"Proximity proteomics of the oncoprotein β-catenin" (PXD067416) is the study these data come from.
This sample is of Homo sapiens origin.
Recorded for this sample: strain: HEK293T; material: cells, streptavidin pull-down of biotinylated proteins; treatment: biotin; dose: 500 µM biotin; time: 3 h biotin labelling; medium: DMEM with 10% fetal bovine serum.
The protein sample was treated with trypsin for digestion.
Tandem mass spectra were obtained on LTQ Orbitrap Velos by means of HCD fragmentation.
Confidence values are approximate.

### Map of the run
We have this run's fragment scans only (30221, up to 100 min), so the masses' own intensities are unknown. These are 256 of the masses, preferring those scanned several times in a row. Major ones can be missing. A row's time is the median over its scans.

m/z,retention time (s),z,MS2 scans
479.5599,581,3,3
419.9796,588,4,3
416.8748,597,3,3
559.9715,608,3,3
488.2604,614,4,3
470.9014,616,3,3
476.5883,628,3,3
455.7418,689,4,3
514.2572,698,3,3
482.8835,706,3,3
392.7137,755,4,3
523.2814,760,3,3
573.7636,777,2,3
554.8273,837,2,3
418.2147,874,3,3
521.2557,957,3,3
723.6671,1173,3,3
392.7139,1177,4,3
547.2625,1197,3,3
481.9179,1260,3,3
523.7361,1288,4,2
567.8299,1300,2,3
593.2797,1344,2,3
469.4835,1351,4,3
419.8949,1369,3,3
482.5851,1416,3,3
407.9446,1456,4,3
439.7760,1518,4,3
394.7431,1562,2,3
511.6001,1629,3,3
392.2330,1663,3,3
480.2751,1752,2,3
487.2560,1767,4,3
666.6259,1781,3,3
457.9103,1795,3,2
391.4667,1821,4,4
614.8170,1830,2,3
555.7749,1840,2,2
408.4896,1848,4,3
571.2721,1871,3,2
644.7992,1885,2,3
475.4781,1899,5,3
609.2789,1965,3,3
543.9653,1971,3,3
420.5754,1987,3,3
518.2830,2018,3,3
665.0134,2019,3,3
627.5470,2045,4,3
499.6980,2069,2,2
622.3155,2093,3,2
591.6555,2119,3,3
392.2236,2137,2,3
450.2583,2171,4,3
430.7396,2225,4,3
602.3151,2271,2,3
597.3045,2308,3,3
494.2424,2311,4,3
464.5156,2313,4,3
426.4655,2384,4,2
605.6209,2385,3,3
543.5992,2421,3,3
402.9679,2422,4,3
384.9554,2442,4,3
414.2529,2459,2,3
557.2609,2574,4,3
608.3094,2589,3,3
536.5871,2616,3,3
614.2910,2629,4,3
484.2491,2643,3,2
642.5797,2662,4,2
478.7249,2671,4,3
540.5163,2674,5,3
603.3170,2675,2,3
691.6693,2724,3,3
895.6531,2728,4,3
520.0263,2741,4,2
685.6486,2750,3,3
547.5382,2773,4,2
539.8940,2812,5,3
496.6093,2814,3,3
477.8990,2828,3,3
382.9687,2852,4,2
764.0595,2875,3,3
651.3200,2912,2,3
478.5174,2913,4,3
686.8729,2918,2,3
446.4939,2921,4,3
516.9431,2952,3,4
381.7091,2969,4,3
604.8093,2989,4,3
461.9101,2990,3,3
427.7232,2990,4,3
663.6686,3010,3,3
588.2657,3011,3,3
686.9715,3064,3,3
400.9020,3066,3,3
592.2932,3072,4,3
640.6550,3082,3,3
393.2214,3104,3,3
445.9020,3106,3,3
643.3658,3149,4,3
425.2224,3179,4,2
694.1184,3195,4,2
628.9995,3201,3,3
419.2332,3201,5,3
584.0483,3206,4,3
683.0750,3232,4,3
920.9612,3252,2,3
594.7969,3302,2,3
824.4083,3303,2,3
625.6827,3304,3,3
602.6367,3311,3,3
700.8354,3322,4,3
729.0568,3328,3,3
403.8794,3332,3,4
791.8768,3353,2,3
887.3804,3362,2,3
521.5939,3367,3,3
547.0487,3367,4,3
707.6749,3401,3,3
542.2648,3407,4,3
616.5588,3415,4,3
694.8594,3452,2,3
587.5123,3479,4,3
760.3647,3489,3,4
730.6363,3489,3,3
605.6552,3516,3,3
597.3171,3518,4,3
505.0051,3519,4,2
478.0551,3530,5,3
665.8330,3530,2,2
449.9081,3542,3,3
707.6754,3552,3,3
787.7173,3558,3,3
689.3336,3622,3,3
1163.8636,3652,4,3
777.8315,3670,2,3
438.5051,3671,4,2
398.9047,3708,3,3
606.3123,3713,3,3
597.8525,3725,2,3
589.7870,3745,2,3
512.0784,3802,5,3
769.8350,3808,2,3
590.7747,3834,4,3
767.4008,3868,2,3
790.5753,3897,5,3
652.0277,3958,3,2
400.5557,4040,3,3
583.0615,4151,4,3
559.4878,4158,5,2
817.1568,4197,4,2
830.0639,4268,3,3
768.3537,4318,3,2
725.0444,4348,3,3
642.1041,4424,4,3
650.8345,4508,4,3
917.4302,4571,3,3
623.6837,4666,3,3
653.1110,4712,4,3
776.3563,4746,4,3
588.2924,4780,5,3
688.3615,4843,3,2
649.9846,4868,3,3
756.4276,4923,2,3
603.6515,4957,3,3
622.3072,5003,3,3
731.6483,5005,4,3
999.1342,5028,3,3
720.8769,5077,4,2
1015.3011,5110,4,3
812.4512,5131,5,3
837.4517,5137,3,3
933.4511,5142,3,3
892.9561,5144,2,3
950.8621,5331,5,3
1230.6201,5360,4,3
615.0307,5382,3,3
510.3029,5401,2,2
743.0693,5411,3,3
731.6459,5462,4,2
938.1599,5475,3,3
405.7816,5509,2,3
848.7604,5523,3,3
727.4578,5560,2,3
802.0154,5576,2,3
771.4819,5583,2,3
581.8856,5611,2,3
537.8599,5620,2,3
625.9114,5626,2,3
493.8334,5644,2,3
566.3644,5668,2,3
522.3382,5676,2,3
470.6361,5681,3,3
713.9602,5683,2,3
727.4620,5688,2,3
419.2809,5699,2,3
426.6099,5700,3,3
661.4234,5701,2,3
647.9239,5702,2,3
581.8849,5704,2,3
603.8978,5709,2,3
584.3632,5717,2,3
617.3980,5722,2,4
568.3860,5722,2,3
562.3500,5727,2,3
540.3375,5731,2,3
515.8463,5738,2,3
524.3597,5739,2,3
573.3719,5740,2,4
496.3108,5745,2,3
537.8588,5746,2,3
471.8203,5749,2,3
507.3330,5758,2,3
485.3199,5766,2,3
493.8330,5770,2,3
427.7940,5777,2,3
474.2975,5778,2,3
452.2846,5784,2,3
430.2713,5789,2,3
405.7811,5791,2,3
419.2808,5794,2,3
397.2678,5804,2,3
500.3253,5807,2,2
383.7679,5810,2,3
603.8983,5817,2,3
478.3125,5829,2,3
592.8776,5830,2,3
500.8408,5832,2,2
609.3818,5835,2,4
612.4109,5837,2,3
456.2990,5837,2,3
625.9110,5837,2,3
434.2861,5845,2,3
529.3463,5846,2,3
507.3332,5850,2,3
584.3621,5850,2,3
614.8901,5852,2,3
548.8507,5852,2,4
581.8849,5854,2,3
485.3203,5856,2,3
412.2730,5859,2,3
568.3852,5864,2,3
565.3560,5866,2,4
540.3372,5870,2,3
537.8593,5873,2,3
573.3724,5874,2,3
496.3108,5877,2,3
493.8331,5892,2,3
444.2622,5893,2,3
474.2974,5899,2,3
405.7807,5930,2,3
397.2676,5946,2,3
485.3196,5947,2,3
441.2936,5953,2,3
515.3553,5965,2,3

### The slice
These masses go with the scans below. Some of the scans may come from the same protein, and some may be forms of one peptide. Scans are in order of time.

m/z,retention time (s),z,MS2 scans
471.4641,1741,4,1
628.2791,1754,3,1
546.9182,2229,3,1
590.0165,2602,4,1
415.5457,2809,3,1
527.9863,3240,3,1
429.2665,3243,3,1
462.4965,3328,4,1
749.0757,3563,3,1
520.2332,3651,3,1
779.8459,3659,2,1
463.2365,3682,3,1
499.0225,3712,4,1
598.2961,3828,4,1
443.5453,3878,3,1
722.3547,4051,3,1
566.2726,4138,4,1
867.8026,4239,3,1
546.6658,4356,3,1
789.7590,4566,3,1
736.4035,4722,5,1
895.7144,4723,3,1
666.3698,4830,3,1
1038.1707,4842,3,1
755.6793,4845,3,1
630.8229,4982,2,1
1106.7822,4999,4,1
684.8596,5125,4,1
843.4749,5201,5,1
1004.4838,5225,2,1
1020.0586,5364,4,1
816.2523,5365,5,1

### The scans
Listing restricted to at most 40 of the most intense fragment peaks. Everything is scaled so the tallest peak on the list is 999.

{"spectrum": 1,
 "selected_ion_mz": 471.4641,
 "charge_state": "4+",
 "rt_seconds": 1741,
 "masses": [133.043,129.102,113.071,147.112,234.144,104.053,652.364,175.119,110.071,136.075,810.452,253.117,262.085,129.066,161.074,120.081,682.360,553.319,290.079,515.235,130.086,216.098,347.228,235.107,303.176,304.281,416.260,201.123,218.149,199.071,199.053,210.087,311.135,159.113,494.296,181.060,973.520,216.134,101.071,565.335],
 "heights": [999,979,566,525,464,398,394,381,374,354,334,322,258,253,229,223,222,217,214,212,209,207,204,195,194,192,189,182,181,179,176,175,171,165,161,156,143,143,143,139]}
Candidates, best first:
1. TNGMC(cam)SVC(cam)YKEHLQR: almost certain, 99%
Peak assignments: Q immonium 101.07; M immonium 104.05; H immonium 110.07; C(cam) immonium 133.04; Y immonium 136.08; y(1) 175.12; b(2)-17 199.07; b(2) 216.10; y(2) 303.18; y(3) 416.26; y(4) 553.32; y(5) 682.36; y(6) 810.45; y(7) 973.52

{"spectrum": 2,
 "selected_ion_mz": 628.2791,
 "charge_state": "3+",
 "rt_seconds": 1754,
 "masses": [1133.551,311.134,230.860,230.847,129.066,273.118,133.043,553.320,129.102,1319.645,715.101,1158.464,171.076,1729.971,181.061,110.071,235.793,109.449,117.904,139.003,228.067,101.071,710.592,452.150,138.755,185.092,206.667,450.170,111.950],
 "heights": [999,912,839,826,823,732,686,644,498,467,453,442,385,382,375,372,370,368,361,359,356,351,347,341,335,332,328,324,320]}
Candidates, best first:
1. TNGMC(cam)SVC(cam)YKEHLQR: highly likely, 90%
Peak assignments: Q immonium 101.07; H immonium 110.07; C(cam) immonium 133.04; b(3) 273.12; y(4) 553.32; y(8) 1133.55; y(10) 1319.65

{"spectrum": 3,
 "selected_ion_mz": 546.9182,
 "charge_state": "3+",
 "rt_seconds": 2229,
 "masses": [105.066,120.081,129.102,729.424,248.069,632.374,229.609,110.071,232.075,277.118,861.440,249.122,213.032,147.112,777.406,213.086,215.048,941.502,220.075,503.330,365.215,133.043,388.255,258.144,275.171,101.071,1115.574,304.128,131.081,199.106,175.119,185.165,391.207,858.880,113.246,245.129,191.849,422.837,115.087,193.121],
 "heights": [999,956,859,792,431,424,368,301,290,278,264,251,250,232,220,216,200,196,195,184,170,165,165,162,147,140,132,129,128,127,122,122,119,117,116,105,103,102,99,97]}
Candidates, best first:
1. SC(cam)FESSPDPELKSR: almost certain, 99%
Peak assignments: F immonium 120.08; C(cam) immonium 133.04; y(1) 175.12; a(2) 220.08; b(2) 248.07; y(6)(2+) 365.22; y(4) 503.33; y(5) 632.37; y(6) 729.42; y(8) 941.50; y(10) 1115.57

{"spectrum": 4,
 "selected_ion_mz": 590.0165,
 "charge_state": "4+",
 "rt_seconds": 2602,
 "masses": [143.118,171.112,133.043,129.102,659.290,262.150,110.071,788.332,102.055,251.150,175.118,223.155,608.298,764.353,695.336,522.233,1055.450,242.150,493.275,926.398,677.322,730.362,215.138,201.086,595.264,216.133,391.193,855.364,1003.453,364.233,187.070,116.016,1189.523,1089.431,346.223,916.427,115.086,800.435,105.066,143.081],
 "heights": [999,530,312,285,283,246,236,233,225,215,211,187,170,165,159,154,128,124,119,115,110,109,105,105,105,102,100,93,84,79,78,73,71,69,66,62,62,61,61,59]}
Candidates, best first:
1. HILEDSC(cam)AELGESKEHMESR: almost certain, 99%
Peak assignments: E immonium 102.06; H immonium 110.07; C(cam) immonium 133.04; int. LG-28 143.12; int. LG 171.11; y(1) 175.12; int. GE 187.07; int. AE 201.09; int. SK 216.13; a(2) 223.16; b(2) 251.15; y(2) 262.15; b(3)-18 346.22; b(3) 364.23; y(3) 391.19; b(4) 493.28; y(4) 522.23; y(10)(2+) 595.26; b(5) 608.30; y(5) 659.29; b(6)-18 677.32; b(6) 695.34; y(6) 788.33; b(7) 855.36; y(7) 916.43; b(8) 926.40; y(8) 1003.45; b(9) 1055.45; y(10) 1189.52

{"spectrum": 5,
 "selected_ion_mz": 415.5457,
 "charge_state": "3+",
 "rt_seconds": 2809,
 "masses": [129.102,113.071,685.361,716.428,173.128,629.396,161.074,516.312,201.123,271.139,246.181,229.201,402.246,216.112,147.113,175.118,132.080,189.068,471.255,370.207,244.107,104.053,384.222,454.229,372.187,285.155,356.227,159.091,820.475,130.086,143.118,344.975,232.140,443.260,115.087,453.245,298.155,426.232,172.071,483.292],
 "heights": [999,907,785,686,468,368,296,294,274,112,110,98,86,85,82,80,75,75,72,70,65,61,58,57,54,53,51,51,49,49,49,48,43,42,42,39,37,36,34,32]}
Candidates, best first:
1. GMGWKPGEGIGR: highly likely, 90%
Peak assignments: M immonium 104.05; W immonium 159.09; a(2) 161.07; y(1) 175.12; b(2) 189.07; y(2) 232.14; y(4) 402.25; int. PGEGI 454.23; y(7) 685.36

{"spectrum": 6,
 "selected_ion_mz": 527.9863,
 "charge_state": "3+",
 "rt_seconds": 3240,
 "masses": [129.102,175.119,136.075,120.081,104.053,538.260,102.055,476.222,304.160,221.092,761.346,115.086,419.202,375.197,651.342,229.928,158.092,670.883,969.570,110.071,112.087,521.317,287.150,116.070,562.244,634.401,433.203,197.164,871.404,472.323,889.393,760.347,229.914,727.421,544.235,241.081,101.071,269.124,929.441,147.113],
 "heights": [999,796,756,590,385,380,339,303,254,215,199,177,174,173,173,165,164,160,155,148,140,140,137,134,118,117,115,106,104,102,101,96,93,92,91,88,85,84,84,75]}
Candidates, best first:
1. KLSQRPTVAELLAR: highly likely, 90%
Peak assignments: Q immonium 101.07; E immonium 102.06; R-17 immonium 112.09; y(1)-17 158.09; y(1) 175.12; y(4) 472.32; y(12)(2+) 670.88; y(13)(2+) 727.42; y(9) 969.57

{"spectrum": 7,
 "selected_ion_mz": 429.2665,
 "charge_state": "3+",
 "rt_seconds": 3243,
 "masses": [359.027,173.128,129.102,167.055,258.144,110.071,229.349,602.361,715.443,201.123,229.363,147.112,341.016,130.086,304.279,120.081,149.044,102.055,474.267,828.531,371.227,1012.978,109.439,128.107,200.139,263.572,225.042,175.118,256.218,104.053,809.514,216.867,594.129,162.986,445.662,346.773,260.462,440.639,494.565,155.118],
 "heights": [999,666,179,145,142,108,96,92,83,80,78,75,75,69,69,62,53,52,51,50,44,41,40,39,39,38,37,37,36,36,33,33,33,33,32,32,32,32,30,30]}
Candidates, best first:
1. SLSGLILKNNVK: almost certain, 99%
Peak assignments: y(1)-18 129.10; y(1)-17 130.09; y(1) 147.11; a(2) 173.13; b(2) 201.12; int. LSG 258.14; int. LSGL 371.23; y(4) 474.27; y(5) 602.36; y(6) 715.44; y(7) 828.53

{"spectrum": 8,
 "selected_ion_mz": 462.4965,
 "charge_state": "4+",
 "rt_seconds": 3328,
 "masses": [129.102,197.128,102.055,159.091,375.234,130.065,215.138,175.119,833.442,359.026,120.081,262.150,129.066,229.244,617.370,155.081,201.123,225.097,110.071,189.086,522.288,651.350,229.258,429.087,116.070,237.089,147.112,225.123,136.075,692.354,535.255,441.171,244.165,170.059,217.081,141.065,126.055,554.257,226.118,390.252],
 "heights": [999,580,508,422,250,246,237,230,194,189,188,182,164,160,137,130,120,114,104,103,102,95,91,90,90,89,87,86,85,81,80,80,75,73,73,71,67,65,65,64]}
Candidates, best first:
1. ELELKNTWSENKLSR: highly likely, 90%
Peak assignments: a(1) 102.06; W immonium 159.09; y(1) 175.12; a(2) 215.14; b(2)-18 225.12; y(2) 262.15; y(3) 375.23; y(5) 617.37; y(7) 833.44

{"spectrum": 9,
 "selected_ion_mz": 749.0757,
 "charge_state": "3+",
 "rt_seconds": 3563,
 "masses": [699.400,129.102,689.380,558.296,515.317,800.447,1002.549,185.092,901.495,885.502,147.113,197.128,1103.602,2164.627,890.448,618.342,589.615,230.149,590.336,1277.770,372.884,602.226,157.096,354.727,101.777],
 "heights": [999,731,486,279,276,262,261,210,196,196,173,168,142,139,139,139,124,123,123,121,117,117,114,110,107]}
Candidates, best first:
1. TKTSSLAPVVGTTTTTPSPSAIK: highly likely, 90%
Peak assignments: y(1)-18 129.10; y(1) 147.11; b(3)-18(2+) 157.10; int. PS 185.09; int. PV 197.13; b(2) 230.15; y(5) 515.32; b(6) 618.34; b(7) 689.38; y(7) 699.40; y(8) 800.45; b(9) 885.50; y(9) 901.50; y(10) 1002.55

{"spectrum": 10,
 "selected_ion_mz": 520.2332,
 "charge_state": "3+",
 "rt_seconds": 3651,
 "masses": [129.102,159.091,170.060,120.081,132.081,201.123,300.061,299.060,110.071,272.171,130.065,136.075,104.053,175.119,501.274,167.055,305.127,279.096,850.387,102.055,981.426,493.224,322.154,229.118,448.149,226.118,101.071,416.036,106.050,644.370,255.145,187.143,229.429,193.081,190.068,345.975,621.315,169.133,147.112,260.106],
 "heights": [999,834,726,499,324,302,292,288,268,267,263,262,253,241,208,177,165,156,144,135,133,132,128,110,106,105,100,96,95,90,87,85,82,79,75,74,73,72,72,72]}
Candidates, best first:
1. WYDLMDNKDKGSS: almost certain, 99%
Peak assignments: M immonium 104.05; y(1) 106.05; Y immonium 136.08; W immonium 159.09; y(2) 193.08; a(2) 322.15; y(5) 493.22; y(6) 621.32; y(8) 850.39; y(9) 981.43

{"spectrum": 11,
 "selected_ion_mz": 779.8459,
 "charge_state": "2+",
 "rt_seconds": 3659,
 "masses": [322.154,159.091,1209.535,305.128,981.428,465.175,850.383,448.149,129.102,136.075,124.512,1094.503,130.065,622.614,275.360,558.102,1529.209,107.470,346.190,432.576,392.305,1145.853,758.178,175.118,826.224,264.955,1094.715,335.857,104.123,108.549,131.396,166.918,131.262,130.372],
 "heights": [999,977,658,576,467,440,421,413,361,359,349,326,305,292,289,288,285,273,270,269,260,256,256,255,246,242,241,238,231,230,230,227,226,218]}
Candidates, best first:
1. WYDLMDNKDKGSS: highly likely, 90%
Peak assignments: Y immonium 136.08; W immonium 159.09; a(2) 322.15; b(3) 465.18; y(8) 850.38; y(9) 981.43; y(10) 1094.50; y(11) 1209.54

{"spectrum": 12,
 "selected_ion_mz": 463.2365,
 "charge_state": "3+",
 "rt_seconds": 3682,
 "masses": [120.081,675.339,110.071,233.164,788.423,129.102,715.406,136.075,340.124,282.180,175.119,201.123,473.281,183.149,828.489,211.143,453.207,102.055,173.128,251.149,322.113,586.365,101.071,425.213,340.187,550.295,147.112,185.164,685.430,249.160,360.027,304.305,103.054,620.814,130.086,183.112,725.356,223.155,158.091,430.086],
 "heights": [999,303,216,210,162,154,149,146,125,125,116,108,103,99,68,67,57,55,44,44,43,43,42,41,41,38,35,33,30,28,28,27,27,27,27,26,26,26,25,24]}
Candidates, best first:
1. FLSDHLSDLQGR: highly likely, 90%
Peak assignments: Q immonium 101.07; H immonium 110.07; F immonium 120.08; y(1)-17 158.09; int. LS-28 173.13; y(1) 175.12; int. LS-18 183.11; int. LS 201.12; int. HL-28 223.16; a(2) 233.16; int. HL 251.15; int. SDH-18 322.11; int. SDH 340.12; int. LSDH 453.21; y(4) 473.28; y(11)(2+) 620.81; y(6) 675.34; y(7) 788.42

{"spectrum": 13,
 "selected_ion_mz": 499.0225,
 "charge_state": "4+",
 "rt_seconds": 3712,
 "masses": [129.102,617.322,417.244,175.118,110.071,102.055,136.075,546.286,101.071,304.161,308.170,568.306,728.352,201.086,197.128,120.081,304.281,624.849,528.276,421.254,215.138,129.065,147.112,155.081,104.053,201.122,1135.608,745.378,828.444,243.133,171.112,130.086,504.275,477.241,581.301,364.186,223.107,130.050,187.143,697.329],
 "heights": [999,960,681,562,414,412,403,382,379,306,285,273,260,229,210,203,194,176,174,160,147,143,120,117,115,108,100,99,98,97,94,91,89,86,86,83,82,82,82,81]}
Candidates, best first:
1. LGHLKKEEAEIQAELER: almost certain, 99%
Peak assignments: Q immonium 101.07; E immonium 102.06; H immonium 110.07; b(2) 171.11; y(1) 175.12; int. EA 201.09; int. EI-28 215.14; int. EI 243.13; y(2) 304.16; b(3) 308.17; y(6)-18(2+) 364.19; y(3) 417.24; b(4) 421.25; y(4)-18 528.28; y(4) 546.29; b(10)(2+) 568.31; y(5) 617.32; b(11)(2+) 624.85; y(6)-17 728.35; y(6) 745.38; b(10) 1135.61

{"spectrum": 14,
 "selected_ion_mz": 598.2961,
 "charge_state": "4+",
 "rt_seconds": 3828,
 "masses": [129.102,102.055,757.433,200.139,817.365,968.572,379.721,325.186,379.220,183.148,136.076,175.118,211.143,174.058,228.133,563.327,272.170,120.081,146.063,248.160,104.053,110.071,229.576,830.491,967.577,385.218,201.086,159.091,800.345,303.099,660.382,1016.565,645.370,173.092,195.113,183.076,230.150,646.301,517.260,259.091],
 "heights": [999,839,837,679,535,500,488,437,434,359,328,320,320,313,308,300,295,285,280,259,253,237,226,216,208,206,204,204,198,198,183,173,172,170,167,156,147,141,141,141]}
Candidates, best first:
1. KTTGEENGVEAEEWGKFLHTK: highly likely, 90%
Peak assignments: E immonium 102.06; H immonium 110.07; F immonium 120.08; y(1)-18 129.10; W immonium 159.09; b(2) 230.15; y(2) 248.16; y(3) 385.22; b(5) 517.26; y(5) 645.37; b(6) 646.30; b(8)-17 800.35; b(8) 817.37; y(7) 830.49; y(8) 1016.57

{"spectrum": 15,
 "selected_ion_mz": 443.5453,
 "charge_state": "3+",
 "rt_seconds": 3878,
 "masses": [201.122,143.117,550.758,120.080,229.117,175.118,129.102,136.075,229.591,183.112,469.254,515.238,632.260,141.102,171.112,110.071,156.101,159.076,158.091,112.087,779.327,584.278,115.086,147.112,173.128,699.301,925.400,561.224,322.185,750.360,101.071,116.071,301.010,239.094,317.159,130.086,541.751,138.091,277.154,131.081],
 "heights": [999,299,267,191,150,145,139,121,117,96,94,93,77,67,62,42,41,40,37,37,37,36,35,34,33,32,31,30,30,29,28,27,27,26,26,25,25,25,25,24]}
Candidates, best first:
1. DLASSRDDFFR: almost certain, 99%
Peak assignments: R-17 immonium 112.09; F immonium 120.08; int. AS-28 131.08; y(1)-17 158.09; int. AS 159.08; y(1) 175.12; a(2) 201.12; b(2) 229.12; y(2) 322.19; y(3) 469.25; y(8)(2+) 515.24; y(9)-18(2+) 541.75; y(9)(2+) 550.76; y(4) 584.28; y(5) 699.30

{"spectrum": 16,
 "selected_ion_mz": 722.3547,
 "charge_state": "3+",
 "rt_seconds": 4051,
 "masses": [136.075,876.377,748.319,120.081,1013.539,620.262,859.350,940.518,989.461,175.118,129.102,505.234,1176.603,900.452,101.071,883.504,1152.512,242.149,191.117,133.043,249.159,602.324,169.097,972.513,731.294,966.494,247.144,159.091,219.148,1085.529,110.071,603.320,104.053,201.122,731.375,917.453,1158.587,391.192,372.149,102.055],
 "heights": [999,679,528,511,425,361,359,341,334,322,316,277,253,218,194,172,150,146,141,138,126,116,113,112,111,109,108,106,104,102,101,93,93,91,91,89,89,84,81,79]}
Candidates, best first:
1. KTLWNQELYIQQDNSER: almost certain, 99%
Peak assignments: Q immonium 101.07; E immonium 102.06; Y immonium 136.08; W immonium 159.09; y(1) 175.12; int. IQ 242.15; int. NQE 372.15; y(3) 391.19; y(4) 505.23; y(5) 620.26; y(6)-17 731.29; y(6) 748.32; y(7)-17 859.35; y(7) 876.38; b(7) 900.45; y(8) 989.46; b(8) 1013.54; b(9)-18 1158.59; b(9) 1176.60

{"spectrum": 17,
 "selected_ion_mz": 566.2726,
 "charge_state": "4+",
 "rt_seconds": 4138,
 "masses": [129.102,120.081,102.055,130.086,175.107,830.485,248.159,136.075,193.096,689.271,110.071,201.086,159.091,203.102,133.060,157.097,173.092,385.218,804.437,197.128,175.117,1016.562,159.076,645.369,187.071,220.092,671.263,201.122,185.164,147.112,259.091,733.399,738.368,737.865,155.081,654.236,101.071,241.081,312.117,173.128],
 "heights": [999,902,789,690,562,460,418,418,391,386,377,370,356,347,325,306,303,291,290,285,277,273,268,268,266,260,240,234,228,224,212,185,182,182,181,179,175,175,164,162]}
Compared with scan 14, the neutral mass is about 128.09 Da lighter. Shared peaks include scan 14's y(2), y(3), y(5), y(7) and y(8). Shifted by that mass: scan 14's b(8) to 689.27 (b(7) here).
Candidates, best first:
1. TTGEENGVEAEEWGKFLHTK: highly likely, 90%
Peak assignments: E immonium 102.06; H immonium 110.07; F immonium 120.08; y(1)-18 129.10; y(1)-17 130.09; y(1) 147.11; int. GV 157.10; int. TG 159.08; W immonium 159.09; int. EA-28 173.09; a(2) 175.11; int. GE 187.07; int. EA 201.09; b(2) 203.10; int. EE-18 241.08; y(2) 248.16; int. EE 259.09; y(3) 385.22; y(5) 645.37; b(7)-18 671.26; b(7) 689.27; y(12)(2+) 737.87; y(12)(2+) isotope 738.37; y(7) 830.49; y(8) 1016.56

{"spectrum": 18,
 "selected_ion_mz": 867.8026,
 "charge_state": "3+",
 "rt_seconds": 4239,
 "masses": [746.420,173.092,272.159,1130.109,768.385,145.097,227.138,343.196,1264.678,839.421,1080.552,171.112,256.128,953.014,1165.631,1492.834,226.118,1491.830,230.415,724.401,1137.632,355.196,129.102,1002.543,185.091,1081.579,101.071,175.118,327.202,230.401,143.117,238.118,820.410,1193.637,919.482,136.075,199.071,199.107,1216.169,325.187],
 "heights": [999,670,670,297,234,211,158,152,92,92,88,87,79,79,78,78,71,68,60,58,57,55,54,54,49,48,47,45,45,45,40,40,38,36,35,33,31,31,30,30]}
Candidates, best first:
1. TAVAPSAVNLADPRTPTAPAVNLAGAR: highly likely, 90%
Peak assignments: int. AV-28 143.12; a(2) 145.10; int. AV 171.11; b(2) 173.09; y(1) 175.12; int. PS 185.09; int. TP 199.11; int. APS-18 238.12; int. APS 256.13; b(3) 272.16; b(4)-18 325.19; int. VNL 327.20; b(4) 343.20; int. VAPS 355.20; y(15)(2+) 746.42; y(19)(2+) 953.01; y(20)(2+) 1002.54; y(22)(2+) 1081.58; y(23)(2+) 1130.11; y(12) 1137.63; y(24)(2+) 1165.63; y(15) 1491.83; y(15) isotope 1492.83

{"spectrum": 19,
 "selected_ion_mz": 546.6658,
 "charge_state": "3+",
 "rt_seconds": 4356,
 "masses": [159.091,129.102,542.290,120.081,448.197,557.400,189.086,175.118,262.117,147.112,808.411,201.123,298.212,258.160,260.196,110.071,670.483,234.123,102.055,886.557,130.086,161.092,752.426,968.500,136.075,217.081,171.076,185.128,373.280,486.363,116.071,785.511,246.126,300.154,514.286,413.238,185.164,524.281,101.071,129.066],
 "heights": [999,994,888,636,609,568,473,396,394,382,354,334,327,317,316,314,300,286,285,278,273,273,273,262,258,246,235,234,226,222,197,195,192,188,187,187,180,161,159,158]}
Candidates, best first:
1. STGPKAPITDIAIIIK: almost certain, 99%
Peak assignments: y(1)-18 129.10; y(1)-17 130.09; y(1) 147.11; a(2) 161.09; b(2)-18 171.08; b(2) 189.09; y(2) 260.20; int. IAI 298.21; int. DIA 300.15; y(3) 373.28; int. DIAI 413.24; y(4) 486.36; b(6)-18 524.28; b(6) 542.29; y(5) 557.40; y(6) 670.48; b(8) 752.43; y(7) 785.51; y(8) 886.56; b(10) 968.50

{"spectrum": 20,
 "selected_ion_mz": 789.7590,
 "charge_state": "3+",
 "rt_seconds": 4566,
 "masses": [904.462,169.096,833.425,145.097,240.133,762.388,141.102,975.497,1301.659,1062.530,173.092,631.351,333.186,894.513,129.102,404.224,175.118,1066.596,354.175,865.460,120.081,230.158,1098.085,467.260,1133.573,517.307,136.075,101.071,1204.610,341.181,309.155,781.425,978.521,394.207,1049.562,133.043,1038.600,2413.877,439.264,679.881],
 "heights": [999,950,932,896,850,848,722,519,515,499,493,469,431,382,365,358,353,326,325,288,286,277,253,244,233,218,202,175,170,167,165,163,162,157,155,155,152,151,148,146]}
Candidates, best first:
1. TAPAANLASRIPAASAAAMNLASAR: almost certain, 99%
Peak assignments: int. AP-28 141.10; a(2) 145.10; int. AP 169.10; b(2) 173.09; y(1) 175.12; int. APA 240.13; y(3) 333.19; b(4) 341.18; int. PAAN 354.18; b(5)-18 394.21; y(4) 404.22; int. PAANL 467.26; y(5) 517.31; y(6) 631.35; y(7) 762.39; y(8) 833.43; y(9) 904.46; y(10) 975.50; y(20)(2+) 978.52; a(11) 1038.60; y(22)(2+) 1049.56; y(11) 1062.53; b(11) 1066.60; y(23)(2+) 1098.09; y(12) 1133.57; y(13) 1204.61; y(14) 1301.66

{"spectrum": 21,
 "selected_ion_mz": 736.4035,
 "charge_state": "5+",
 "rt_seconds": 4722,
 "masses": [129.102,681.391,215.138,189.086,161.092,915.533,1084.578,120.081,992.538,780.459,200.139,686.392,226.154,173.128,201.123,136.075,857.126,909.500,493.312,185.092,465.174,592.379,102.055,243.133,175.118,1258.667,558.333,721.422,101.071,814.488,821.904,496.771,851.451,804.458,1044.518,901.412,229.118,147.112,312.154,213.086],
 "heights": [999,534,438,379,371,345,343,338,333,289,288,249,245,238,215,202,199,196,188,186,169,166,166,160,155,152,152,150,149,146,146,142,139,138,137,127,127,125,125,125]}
Candidates, best first:
1. TSPKPAVVETVTTAKPQQIQALMDEVTKQGNIVR: highly likely, 90%
Peak assignments: Q immonium 101.07; E immonium 102.06; a(2) 161.09; int. TV-28 173.13; y(1) 175.12; int. SP 185.09; b(2) 189.09; int. AK 200.14; int. TV 201.12; int. PK 226.15; int. VE 229.12; int. PKPAV 493.31; b(10)-18(2+) 496.77; y(5) 558.33; int. PKPAVV 592.38; b(7) 681.39; y(6) 686.39; b(8) 780.46; b(16)(2+) 804.46; y(7) 814.49; y(15)(2+) 851.45; y(23)(3+) 857.13; b(9) 909.50; y(8) 915.53; b(10)-18 992.54; y(19)(2+) 1084.58; y(11) 1258.67

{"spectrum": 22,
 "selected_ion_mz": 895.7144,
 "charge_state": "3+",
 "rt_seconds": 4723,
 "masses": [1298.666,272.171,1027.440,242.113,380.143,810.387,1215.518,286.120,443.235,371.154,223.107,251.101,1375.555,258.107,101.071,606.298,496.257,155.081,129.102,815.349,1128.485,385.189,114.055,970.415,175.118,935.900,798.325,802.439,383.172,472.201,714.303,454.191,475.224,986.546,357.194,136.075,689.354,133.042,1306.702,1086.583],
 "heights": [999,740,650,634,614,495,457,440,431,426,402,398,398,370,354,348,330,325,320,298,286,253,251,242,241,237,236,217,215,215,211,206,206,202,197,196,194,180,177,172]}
Candidates, best first:
1. (ac)-AQETNQTPGPMLC(cam)STGC(cam)GFYGNPR: highly likely, 90%
Peak assignments: Q immonium 101.07; b(1) 114.06; C(cam) immonium 133.04; Y immonium 136.08; int. PG 155.08; y(1) 175.12; b(2) 242.11; int. QE 258.11; y(2) 272.17; int. GPM 286.12; b(3) 371.15; int. PGPM 383.17; y(4) 443.24; b(4)-18 454.19; b(4) 472.20; int. PGPML 496.26; y(5) 606.30; b(6) 714.30; b(7)-17 798.33; y(7) 810.39; b(7) 815.35; y(17)(2+) 935.90; y(8) 970.42; y(9) 1027.44; y(10) 1128.49; y(11) 1215.52; y(12) 1375.56

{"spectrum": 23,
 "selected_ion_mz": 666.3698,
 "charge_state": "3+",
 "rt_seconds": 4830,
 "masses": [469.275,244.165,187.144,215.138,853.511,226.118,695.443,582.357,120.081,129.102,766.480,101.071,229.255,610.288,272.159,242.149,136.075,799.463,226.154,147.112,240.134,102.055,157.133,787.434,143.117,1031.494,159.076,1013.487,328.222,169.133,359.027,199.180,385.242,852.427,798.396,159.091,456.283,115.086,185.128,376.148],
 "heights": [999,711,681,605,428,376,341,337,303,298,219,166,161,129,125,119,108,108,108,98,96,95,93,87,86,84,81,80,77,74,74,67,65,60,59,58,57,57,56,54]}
Candidates, best first:
1. TILQGSSEGTGLSALLPQPK: almost certain, 99%
Peak assignments: Q immonium 101.07; E immonium 102.06; y(1)-18 129.10; y(1) 147.11; int. AL-28 157.13; int. GT 159.08; int. AL 185.13; a(2) 187.14; b(2) 215.14; int. PQ 226.12; y(2)-18 226.15; int. LQ 242.15; y(2) 244.17; int. TGL 272.16; b(3) 328.22; int. LSAL 385.24; b(4) 456.28; y(4) 469.28; y(5) 582.36; y(6) 695.44; y(7) 766.48; b(8)-18 798.40; y(8) 853.51; b(11)-18 1013.49; b(11) 1031.49

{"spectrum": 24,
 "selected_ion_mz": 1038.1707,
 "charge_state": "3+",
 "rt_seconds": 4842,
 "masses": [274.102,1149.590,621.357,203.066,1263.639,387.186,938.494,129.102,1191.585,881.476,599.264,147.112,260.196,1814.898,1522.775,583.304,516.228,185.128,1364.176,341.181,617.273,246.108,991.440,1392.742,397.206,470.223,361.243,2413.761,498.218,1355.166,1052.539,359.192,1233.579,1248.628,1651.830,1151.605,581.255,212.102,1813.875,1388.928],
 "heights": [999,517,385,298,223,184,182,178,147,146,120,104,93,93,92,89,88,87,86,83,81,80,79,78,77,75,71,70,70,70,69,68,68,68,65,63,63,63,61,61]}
Candidates, best first:
1. SDALETLGFLNHYQMKNPNGPYPYTLK via the M+1 peak: highly likely, 85%
2. none of these: less likely, 15%
Peak assignments: y(1)-18 129.10; y(1) 147.11; int. AL 185.13; b(2) 203.07; int. NP 212.10; a(3) 246.11; y(2) 260.20; b(3) 274.10; a(4) 359.19; y(3) 361.24; b(4) 387.19; b(5)-18 498.22; b(5) 516.23; b(6)-18 599.26; b(6) 617.27; y(5) 621.36; y(7) 881.48; y(8) 938.49; y(9) 1052.54; y(10) 1149.59; y(20)(2+) 1191.59; y(11) 1263.64; y(13) 1522.78; y(15) 1813.88

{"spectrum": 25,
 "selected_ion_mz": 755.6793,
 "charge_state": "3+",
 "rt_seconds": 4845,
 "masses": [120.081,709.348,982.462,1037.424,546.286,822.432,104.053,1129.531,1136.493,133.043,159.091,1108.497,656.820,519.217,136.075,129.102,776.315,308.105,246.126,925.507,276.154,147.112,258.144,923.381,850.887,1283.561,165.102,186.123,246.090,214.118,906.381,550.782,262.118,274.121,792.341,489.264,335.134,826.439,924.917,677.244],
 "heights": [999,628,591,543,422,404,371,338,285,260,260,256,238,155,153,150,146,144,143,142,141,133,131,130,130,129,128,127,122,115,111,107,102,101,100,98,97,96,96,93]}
Candidates, best first:
1. MNC(cam)DRVFNVFC(cam)LYGNVEK: almost certain, 99%
Peak assignments: M immonium 104.05; F immonium 120.08; y(1)-18 129.10; C(cam) immonium 133.04; Y immonium 136.08; y(1) 147.11; int. NV-28 186.12; int. NV 214.12; b(2) 246.09; int. C(cam)L-28 246.13; y(2)-18 258.14; int. FN 262.12; int. C(cam)L 274.12; y(2) 276.15; int. FC(cam) 308.11; int. YGN 335.13; y(4) 489.26; b(8)(2+) 519.22; y(5) 546.29; b(5) 677.24; y(6) 709.35; b(6) 776.32; y(7) 822.43; b(7) 923.38; y(8) 982.46; b(8) 1037.42; a(9) 1108.50; y(9) 1129.53; b(9) 1136.49; b(10) 1283.56

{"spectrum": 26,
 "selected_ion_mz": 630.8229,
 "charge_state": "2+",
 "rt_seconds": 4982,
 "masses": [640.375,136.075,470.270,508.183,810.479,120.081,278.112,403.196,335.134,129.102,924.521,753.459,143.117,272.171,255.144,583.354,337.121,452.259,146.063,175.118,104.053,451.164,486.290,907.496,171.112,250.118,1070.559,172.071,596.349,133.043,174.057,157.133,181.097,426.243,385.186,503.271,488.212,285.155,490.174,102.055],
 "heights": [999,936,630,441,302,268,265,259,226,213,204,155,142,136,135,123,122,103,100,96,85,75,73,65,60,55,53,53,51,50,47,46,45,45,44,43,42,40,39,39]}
Candidates, best first:
1. (ac)-MYNGIGLPTPR: almost certain, 99%
Peak assignments: M immonium 104.05; Y immonium 136.08; int. GI-28 143.12; a(1) 146.06; int. GI 171.11; int. NG 172.07; b(1) 174.06; y(1) 175.12; int. YN-28 250.12; y(2)-17 255.14; y(2) 272.17; int. YN 278.11; int. NGI 285.16; int. YNG 335.13; b(2) 337.12; b(3) 451.16; y(4)-18 452.26; y(4) 470.27; b(4)-18 490.17; b(4) 508.18; y(5) 583.35; y(6) 640.38; y(7) 753.46; y(8) 810.48; y(9)-17 907.50; y(9) 924.52; y(10)-17 1070.56

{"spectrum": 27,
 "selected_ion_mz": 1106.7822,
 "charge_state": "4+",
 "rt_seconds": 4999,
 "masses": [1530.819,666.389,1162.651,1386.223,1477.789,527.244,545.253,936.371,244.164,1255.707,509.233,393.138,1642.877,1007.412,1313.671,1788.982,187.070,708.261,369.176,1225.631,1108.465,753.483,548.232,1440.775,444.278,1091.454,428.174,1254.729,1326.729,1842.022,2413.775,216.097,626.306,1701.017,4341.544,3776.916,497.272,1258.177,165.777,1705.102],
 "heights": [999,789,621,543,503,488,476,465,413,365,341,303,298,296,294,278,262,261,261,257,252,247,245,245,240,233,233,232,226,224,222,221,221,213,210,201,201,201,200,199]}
Candidates, best first:
1. SAGETVPEGYTC(cam)VEATPSALQANLNYGSLKSPELFLC(cam)YKR via the M+3 peak: less likely, 25%
2. SAGETVPEGYTC(cam)VEATPSALQAN(deam)LNYGSLKSPELFLC(cam)YKR via the M+2 peak: less likely, 15%
3. SAGETVPEGYTC(cam)VEATPSALQANLN(deam)YGSLKSPELFLC(cam)YKR via the M+2 peak: less likely, 15%
4. none of these: about even, 45%
The extra dalton could be deamidation or an isotope peak.
Peak assignments under the best match: b(3) 216.10; b(5)-18 428.17; b(6)-18 527.24; b(6) 545.25; y(4) 626.31; y(9) 1225.63; y(11) 1440.78

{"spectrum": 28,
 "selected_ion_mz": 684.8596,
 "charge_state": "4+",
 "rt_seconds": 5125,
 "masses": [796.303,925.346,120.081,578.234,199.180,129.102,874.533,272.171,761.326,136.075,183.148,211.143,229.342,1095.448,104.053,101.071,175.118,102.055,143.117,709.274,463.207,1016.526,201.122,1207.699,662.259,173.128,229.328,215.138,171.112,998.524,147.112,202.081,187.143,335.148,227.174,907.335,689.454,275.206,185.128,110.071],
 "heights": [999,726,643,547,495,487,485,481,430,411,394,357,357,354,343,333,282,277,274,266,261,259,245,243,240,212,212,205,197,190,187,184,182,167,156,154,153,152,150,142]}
Candidates, best first:
1. MC(cam)LAADVPLIESGTAGYLGQVTTIKK: highly likely, 90%
Peak assignments: Q immonium 101.07; E immonium 102.06; M immonium 104.05; y(1)-18 129.10; Y immonium 136.08; y(1) 147.11; y(2) 275.21; b(6) 662.26; y(6) 689.45; b(7) 761.33; y(8) 874.53; y(11) 1207.70
Apparently also in the isolation window: LLQFQDLTGIESMDQC(cam)R, 3+, precursor 685.33. Ions: y(1) 175.12; b(2) 227.17; y(2) 335.15; y(3) 463.21; y(4) 578.23; y(5) 709.27; y(6) 796.30; y(7) 925.35; y(9) 1095.45

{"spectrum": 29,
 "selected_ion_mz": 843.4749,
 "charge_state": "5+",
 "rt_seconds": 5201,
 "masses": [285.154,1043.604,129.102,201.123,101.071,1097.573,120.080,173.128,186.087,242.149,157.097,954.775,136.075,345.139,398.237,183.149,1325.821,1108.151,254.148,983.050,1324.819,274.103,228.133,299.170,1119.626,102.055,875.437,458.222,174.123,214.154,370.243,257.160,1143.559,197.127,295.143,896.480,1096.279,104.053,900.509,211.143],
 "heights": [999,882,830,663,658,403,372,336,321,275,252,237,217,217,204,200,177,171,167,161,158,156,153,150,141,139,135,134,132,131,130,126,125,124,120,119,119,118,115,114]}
Candidates, best first:
1. VGQLSEGAIAAIMQKGDTNIKPILQVINIRPITTGNSPPR via the M+2 peak: about even, 50%
2. VGQLSEGAIAAIMQKGDTN(deam)IKPILQVINIRPITTGNSPPR via the M+1 peak: less likely, 5%
3. none of these: about even, 45%
The extra dalton could be deamidation or an isotope peak.
Peak assignments under the best match: Q immonium 101.07; E immonium 102.06; M immonium 104.05; a(2) 129.10; b(2) 157.10; int. GAI 242.15; a(3) 257.16; int. SEG 274.10; b(3) 285.15; int. GQL 299.17; int. SEGA 345.14; a(4) 370.24; b(4) 398.24; int. QLSE 458.22; y(19)(2+) 1043.60; y(31)(3+) 1119.63

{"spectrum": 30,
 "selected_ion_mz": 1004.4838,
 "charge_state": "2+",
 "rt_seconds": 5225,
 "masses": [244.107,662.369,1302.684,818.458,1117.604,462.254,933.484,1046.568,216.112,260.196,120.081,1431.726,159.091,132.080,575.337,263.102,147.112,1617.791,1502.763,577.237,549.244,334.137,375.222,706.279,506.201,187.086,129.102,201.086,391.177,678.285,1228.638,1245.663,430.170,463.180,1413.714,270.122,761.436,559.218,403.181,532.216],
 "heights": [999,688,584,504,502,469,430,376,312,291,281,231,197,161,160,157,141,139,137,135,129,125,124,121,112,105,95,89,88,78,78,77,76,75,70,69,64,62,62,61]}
Candidates, best first:
1. GWFDAEGQALDGVSISDLK: almost certain, 99%
Peak assignments: F immonium 120.08; y(1)-18 129.10; y(1) 147.11; W immonium 159.09; int. AE 201.09; a(2) 216.11; b(2) 244.11; y(2) 260.20; int. FD 263.10; int. FDA 334.14; y(3) 375.22; b(3) 391.18; int. SISD 403.18; y(4) 462.25; int. FDAE 463.18; b(4) 506.20; a(5) 549.24; y(5) 575.34; b(5) 577.24; y(6) 662.37; a(6) 678.29; b(6) 706.28; y(7) 761.44; y(8) 818.46; y(9) 933.48; y(10) 1046.57; y(11) 1117.60; y(12)-17 1228.64; y(12) 1245.66; y(13) 1302.68; y(14)-18 1413.71; y(14) 1431.73; y(15) 1502.76; y(16) 1617.79

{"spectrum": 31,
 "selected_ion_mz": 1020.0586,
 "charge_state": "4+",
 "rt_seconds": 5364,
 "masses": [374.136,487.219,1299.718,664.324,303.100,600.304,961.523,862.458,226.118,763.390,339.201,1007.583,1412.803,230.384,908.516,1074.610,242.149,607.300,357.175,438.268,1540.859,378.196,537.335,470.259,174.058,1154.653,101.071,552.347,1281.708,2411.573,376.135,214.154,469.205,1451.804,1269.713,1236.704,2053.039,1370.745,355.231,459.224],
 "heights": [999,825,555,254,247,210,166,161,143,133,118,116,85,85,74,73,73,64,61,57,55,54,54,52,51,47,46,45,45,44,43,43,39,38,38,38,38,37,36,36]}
Candidates, best first:
1. (ac)-MEALIPVINKLQDVFNTVGADIIQLPQIVVVGTQSSGK: highly likely, 90%
Peak assignments: Q immonium 101.07; b(1) 174.06; int. LQ-28 214.15; int. PQ 226.12; int. LQ 242.15; b(2) 303.10; int. QLP 339.20; int. IIQ 355.23; int. LQD 357.18; b(3) 374.14; y(4) 378.20; int. PQIV 438.27; a(4) 459.22; b(4)-18 469.21; int. DIIQ 470.26; b(4) 487.22; int. PQIVV 537.34; int. PVINK 552.35; b(5) 600.30; y(6) 607.30; y(7) 664.32; y(8) 763.39; y(9) 862.46; y(10) 961.52; y(11) 1074.61; y(13)-18 1281.71; y(13) 1299.72; y(14) 1412.80; y(15) 1540.86

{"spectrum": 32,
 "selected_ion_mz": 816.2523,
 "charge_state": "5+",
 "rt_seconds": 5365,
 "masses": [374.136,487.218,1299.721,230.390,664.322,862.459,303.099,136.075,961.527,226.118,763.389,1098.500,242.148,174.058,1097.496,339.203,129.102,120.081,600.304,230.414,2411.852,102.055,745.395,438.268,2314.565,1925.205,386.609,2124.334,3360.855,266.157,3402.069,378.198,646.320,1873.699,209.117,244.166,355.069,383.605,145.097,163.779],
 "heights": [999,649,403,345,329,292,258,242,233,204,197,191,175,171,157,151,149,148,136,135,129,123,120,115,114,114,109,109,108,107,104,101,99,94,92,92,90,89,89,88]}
Same neutral mass as scan 31, in a different charge state and at about the same time. The peaks in common include scan 31's b(4), b(5), y(4), y(7), y(8), y(9), y(10) and y(13).
Candidates, best first:
1. (ac)-MEALIPVINKLQDVFNTVGADIIQLPQIVVVGTQSSGK: highly likely, 90%
Peak assignments: E immonium 102.06; F immonium 120.08; y(1)-18 129.10; b(1) 174.06; int. PQ 226.12; int. LQ 242.15; b(2) 303.10; int. QLP 339.20; b(3) 374.14; y(4) 378.20; int. PQIV 438.27; b(4) 487.22; b(5) 600.30; y(7) 664.32; y(8) 763.39; y(9) 862.46; y(10) 961.53; y(13) 1299.72

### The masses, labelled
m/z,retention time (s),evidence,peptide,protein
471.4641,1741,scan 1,TNGMC(cam)SVC(cam)YKEHLQR,ZFAND5 (or a close relative)
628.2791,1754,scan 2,TNGMC(cam)SVC(cam)YKEHLQR,ZFAND5 (or a close relative)
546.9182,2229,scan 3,SC(cam)FESSPDPELKSR,SRRM2
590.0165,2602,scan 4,HILEDSC(cam)AELGESKEHMESR,SDE2
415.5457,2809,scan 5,GMGWKPGEGIGR,GPKOW
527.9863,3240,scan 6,KLSQRPTVAELLAR,PHACTR4
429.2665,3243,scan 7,SLSGLILKNNVK,TNPO1 (or a close relative)
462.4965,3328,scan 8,ELELKNTWSENKLSR,PRCC
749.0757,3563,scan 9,TKTSSLAPVVGTTTTTPSPSAIK,PRCC
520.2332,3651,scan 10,WYDLMDNKDKGSS,ESYT1
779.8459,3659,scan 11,WYDLMDNKDKGSS,ESYT1
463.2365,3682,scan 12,FLSDHLSDLQGR,BCORL1
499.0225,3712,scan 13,LGHLKKEEAEIQAELER,TLK1 (or a close relative)
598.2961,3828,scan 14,KTTGEENGVEAEEWGKFLHTK,DNM1L
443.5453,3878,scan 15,DLASSRDDFFR,FAM171A2
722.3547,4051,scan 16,KTLWNQELYIQQDNSER,GPKOW
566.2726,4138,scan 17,TTGEENGVEAEEWGKFLHTK,DNM1L
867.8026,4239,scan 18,TAVAPSAVNLADPRTPTAPAVNLAGAR,SRRM2
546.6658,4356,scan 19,STGPKAPITDIAIIIK,DENND4C
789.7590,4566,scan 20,TAPAANLASRIPAASAAAMNLASAR,SRRM2
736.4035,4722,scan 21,TSPKPAVVETVTTAKPQQIQALMDEVTKQGNIVR,MARS1
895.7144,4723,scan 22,(ac)-AQETNQTPGPMLC(cam)STGC(cam)GFYGNPR,ZFAND5
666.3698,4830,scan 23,TILQGSSEGTGLSALLPQPK,PRCC
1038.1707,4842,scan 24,SDALETLGFLNHYQMKNPNGPYPYTLK via the M+1 peak,HNRNPL
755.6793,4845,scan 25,MNC(cam)DRVFNVFC(cam)LYGNVEK,HNRNPL
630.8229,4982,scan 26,(ac)-MYNGIGLPTPR,SRRM2
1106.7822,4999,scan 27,SAGETVPEGYTC(cam)VEATPSALQANLNYGSLKSPELFLC(cam)YKR via the M+3 peak (only a guess),"DENND4C, if the peptide is right"
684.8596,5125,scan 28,MC(cam)LAADVPLIESGTAGYLGQVTTIKK,UBA2
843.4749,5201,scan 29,VGQLSEGAIAAIMQKGDTNIKPILQVINIRPITTGNSPPR via the M+2 peak (only a guess),"RPA1, if the peptide is right"
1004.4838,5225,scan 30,GWFDAEGQALDGVSISDLK,RPA1
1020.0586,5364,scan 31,(ac)-MEALIPVINKLQDVFNTVGADIIQLPQIVVVGTQSSGK,DNM1L
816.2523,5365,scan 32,(ac)-MEALIPVINKLQDVFNTVGADIIQLPQIVVVGTQSSGK,DNM1L

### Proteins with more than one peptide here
- Scans 1, 2 and 22: 2 peptides of AN1-type zinc finger protein 5 (ZFAND5, O76080). These scans cover residues 2-40 of its 213 residues. 1 of the peptides could also come from a close relative.
- Scans 3, 18, 20 and 26: 4 peptides of Serine/arginine repetitive matrix protein 2 (SRRM2, Q9UQ35). These scans cover residues 1-11, 871-884, 2222-2246 and 2275-2301 of its 2752 residues.
- Scans 5 and 16: 2 peptides of G-patch domain and KOW motifs-containing protein (GPKOW, Q92917). These scans cover residues 174-185 and 315-331 of its 476 residues.
- Scans 8, 9 and 23: 3 peptides of Proline-rich protein PRCC (PRCC, Q92733). These scans cover residues 169-188, 224-246 and 468-482 of its 491 residues.
- Scans 14, 17, 31 and 32: 3 peptides of Dynamin-1-like protein (DNM1L, O00429). These scans cover residues 1-38 and 77-97 of its 736 residues.
- Scans 24 and 25: 2 peptides of Heterogeneous nuclear ribonucleoprotein L (HNRNPL, P14866). These scans cover residues 394-411 and 553-579 of its 589 residues.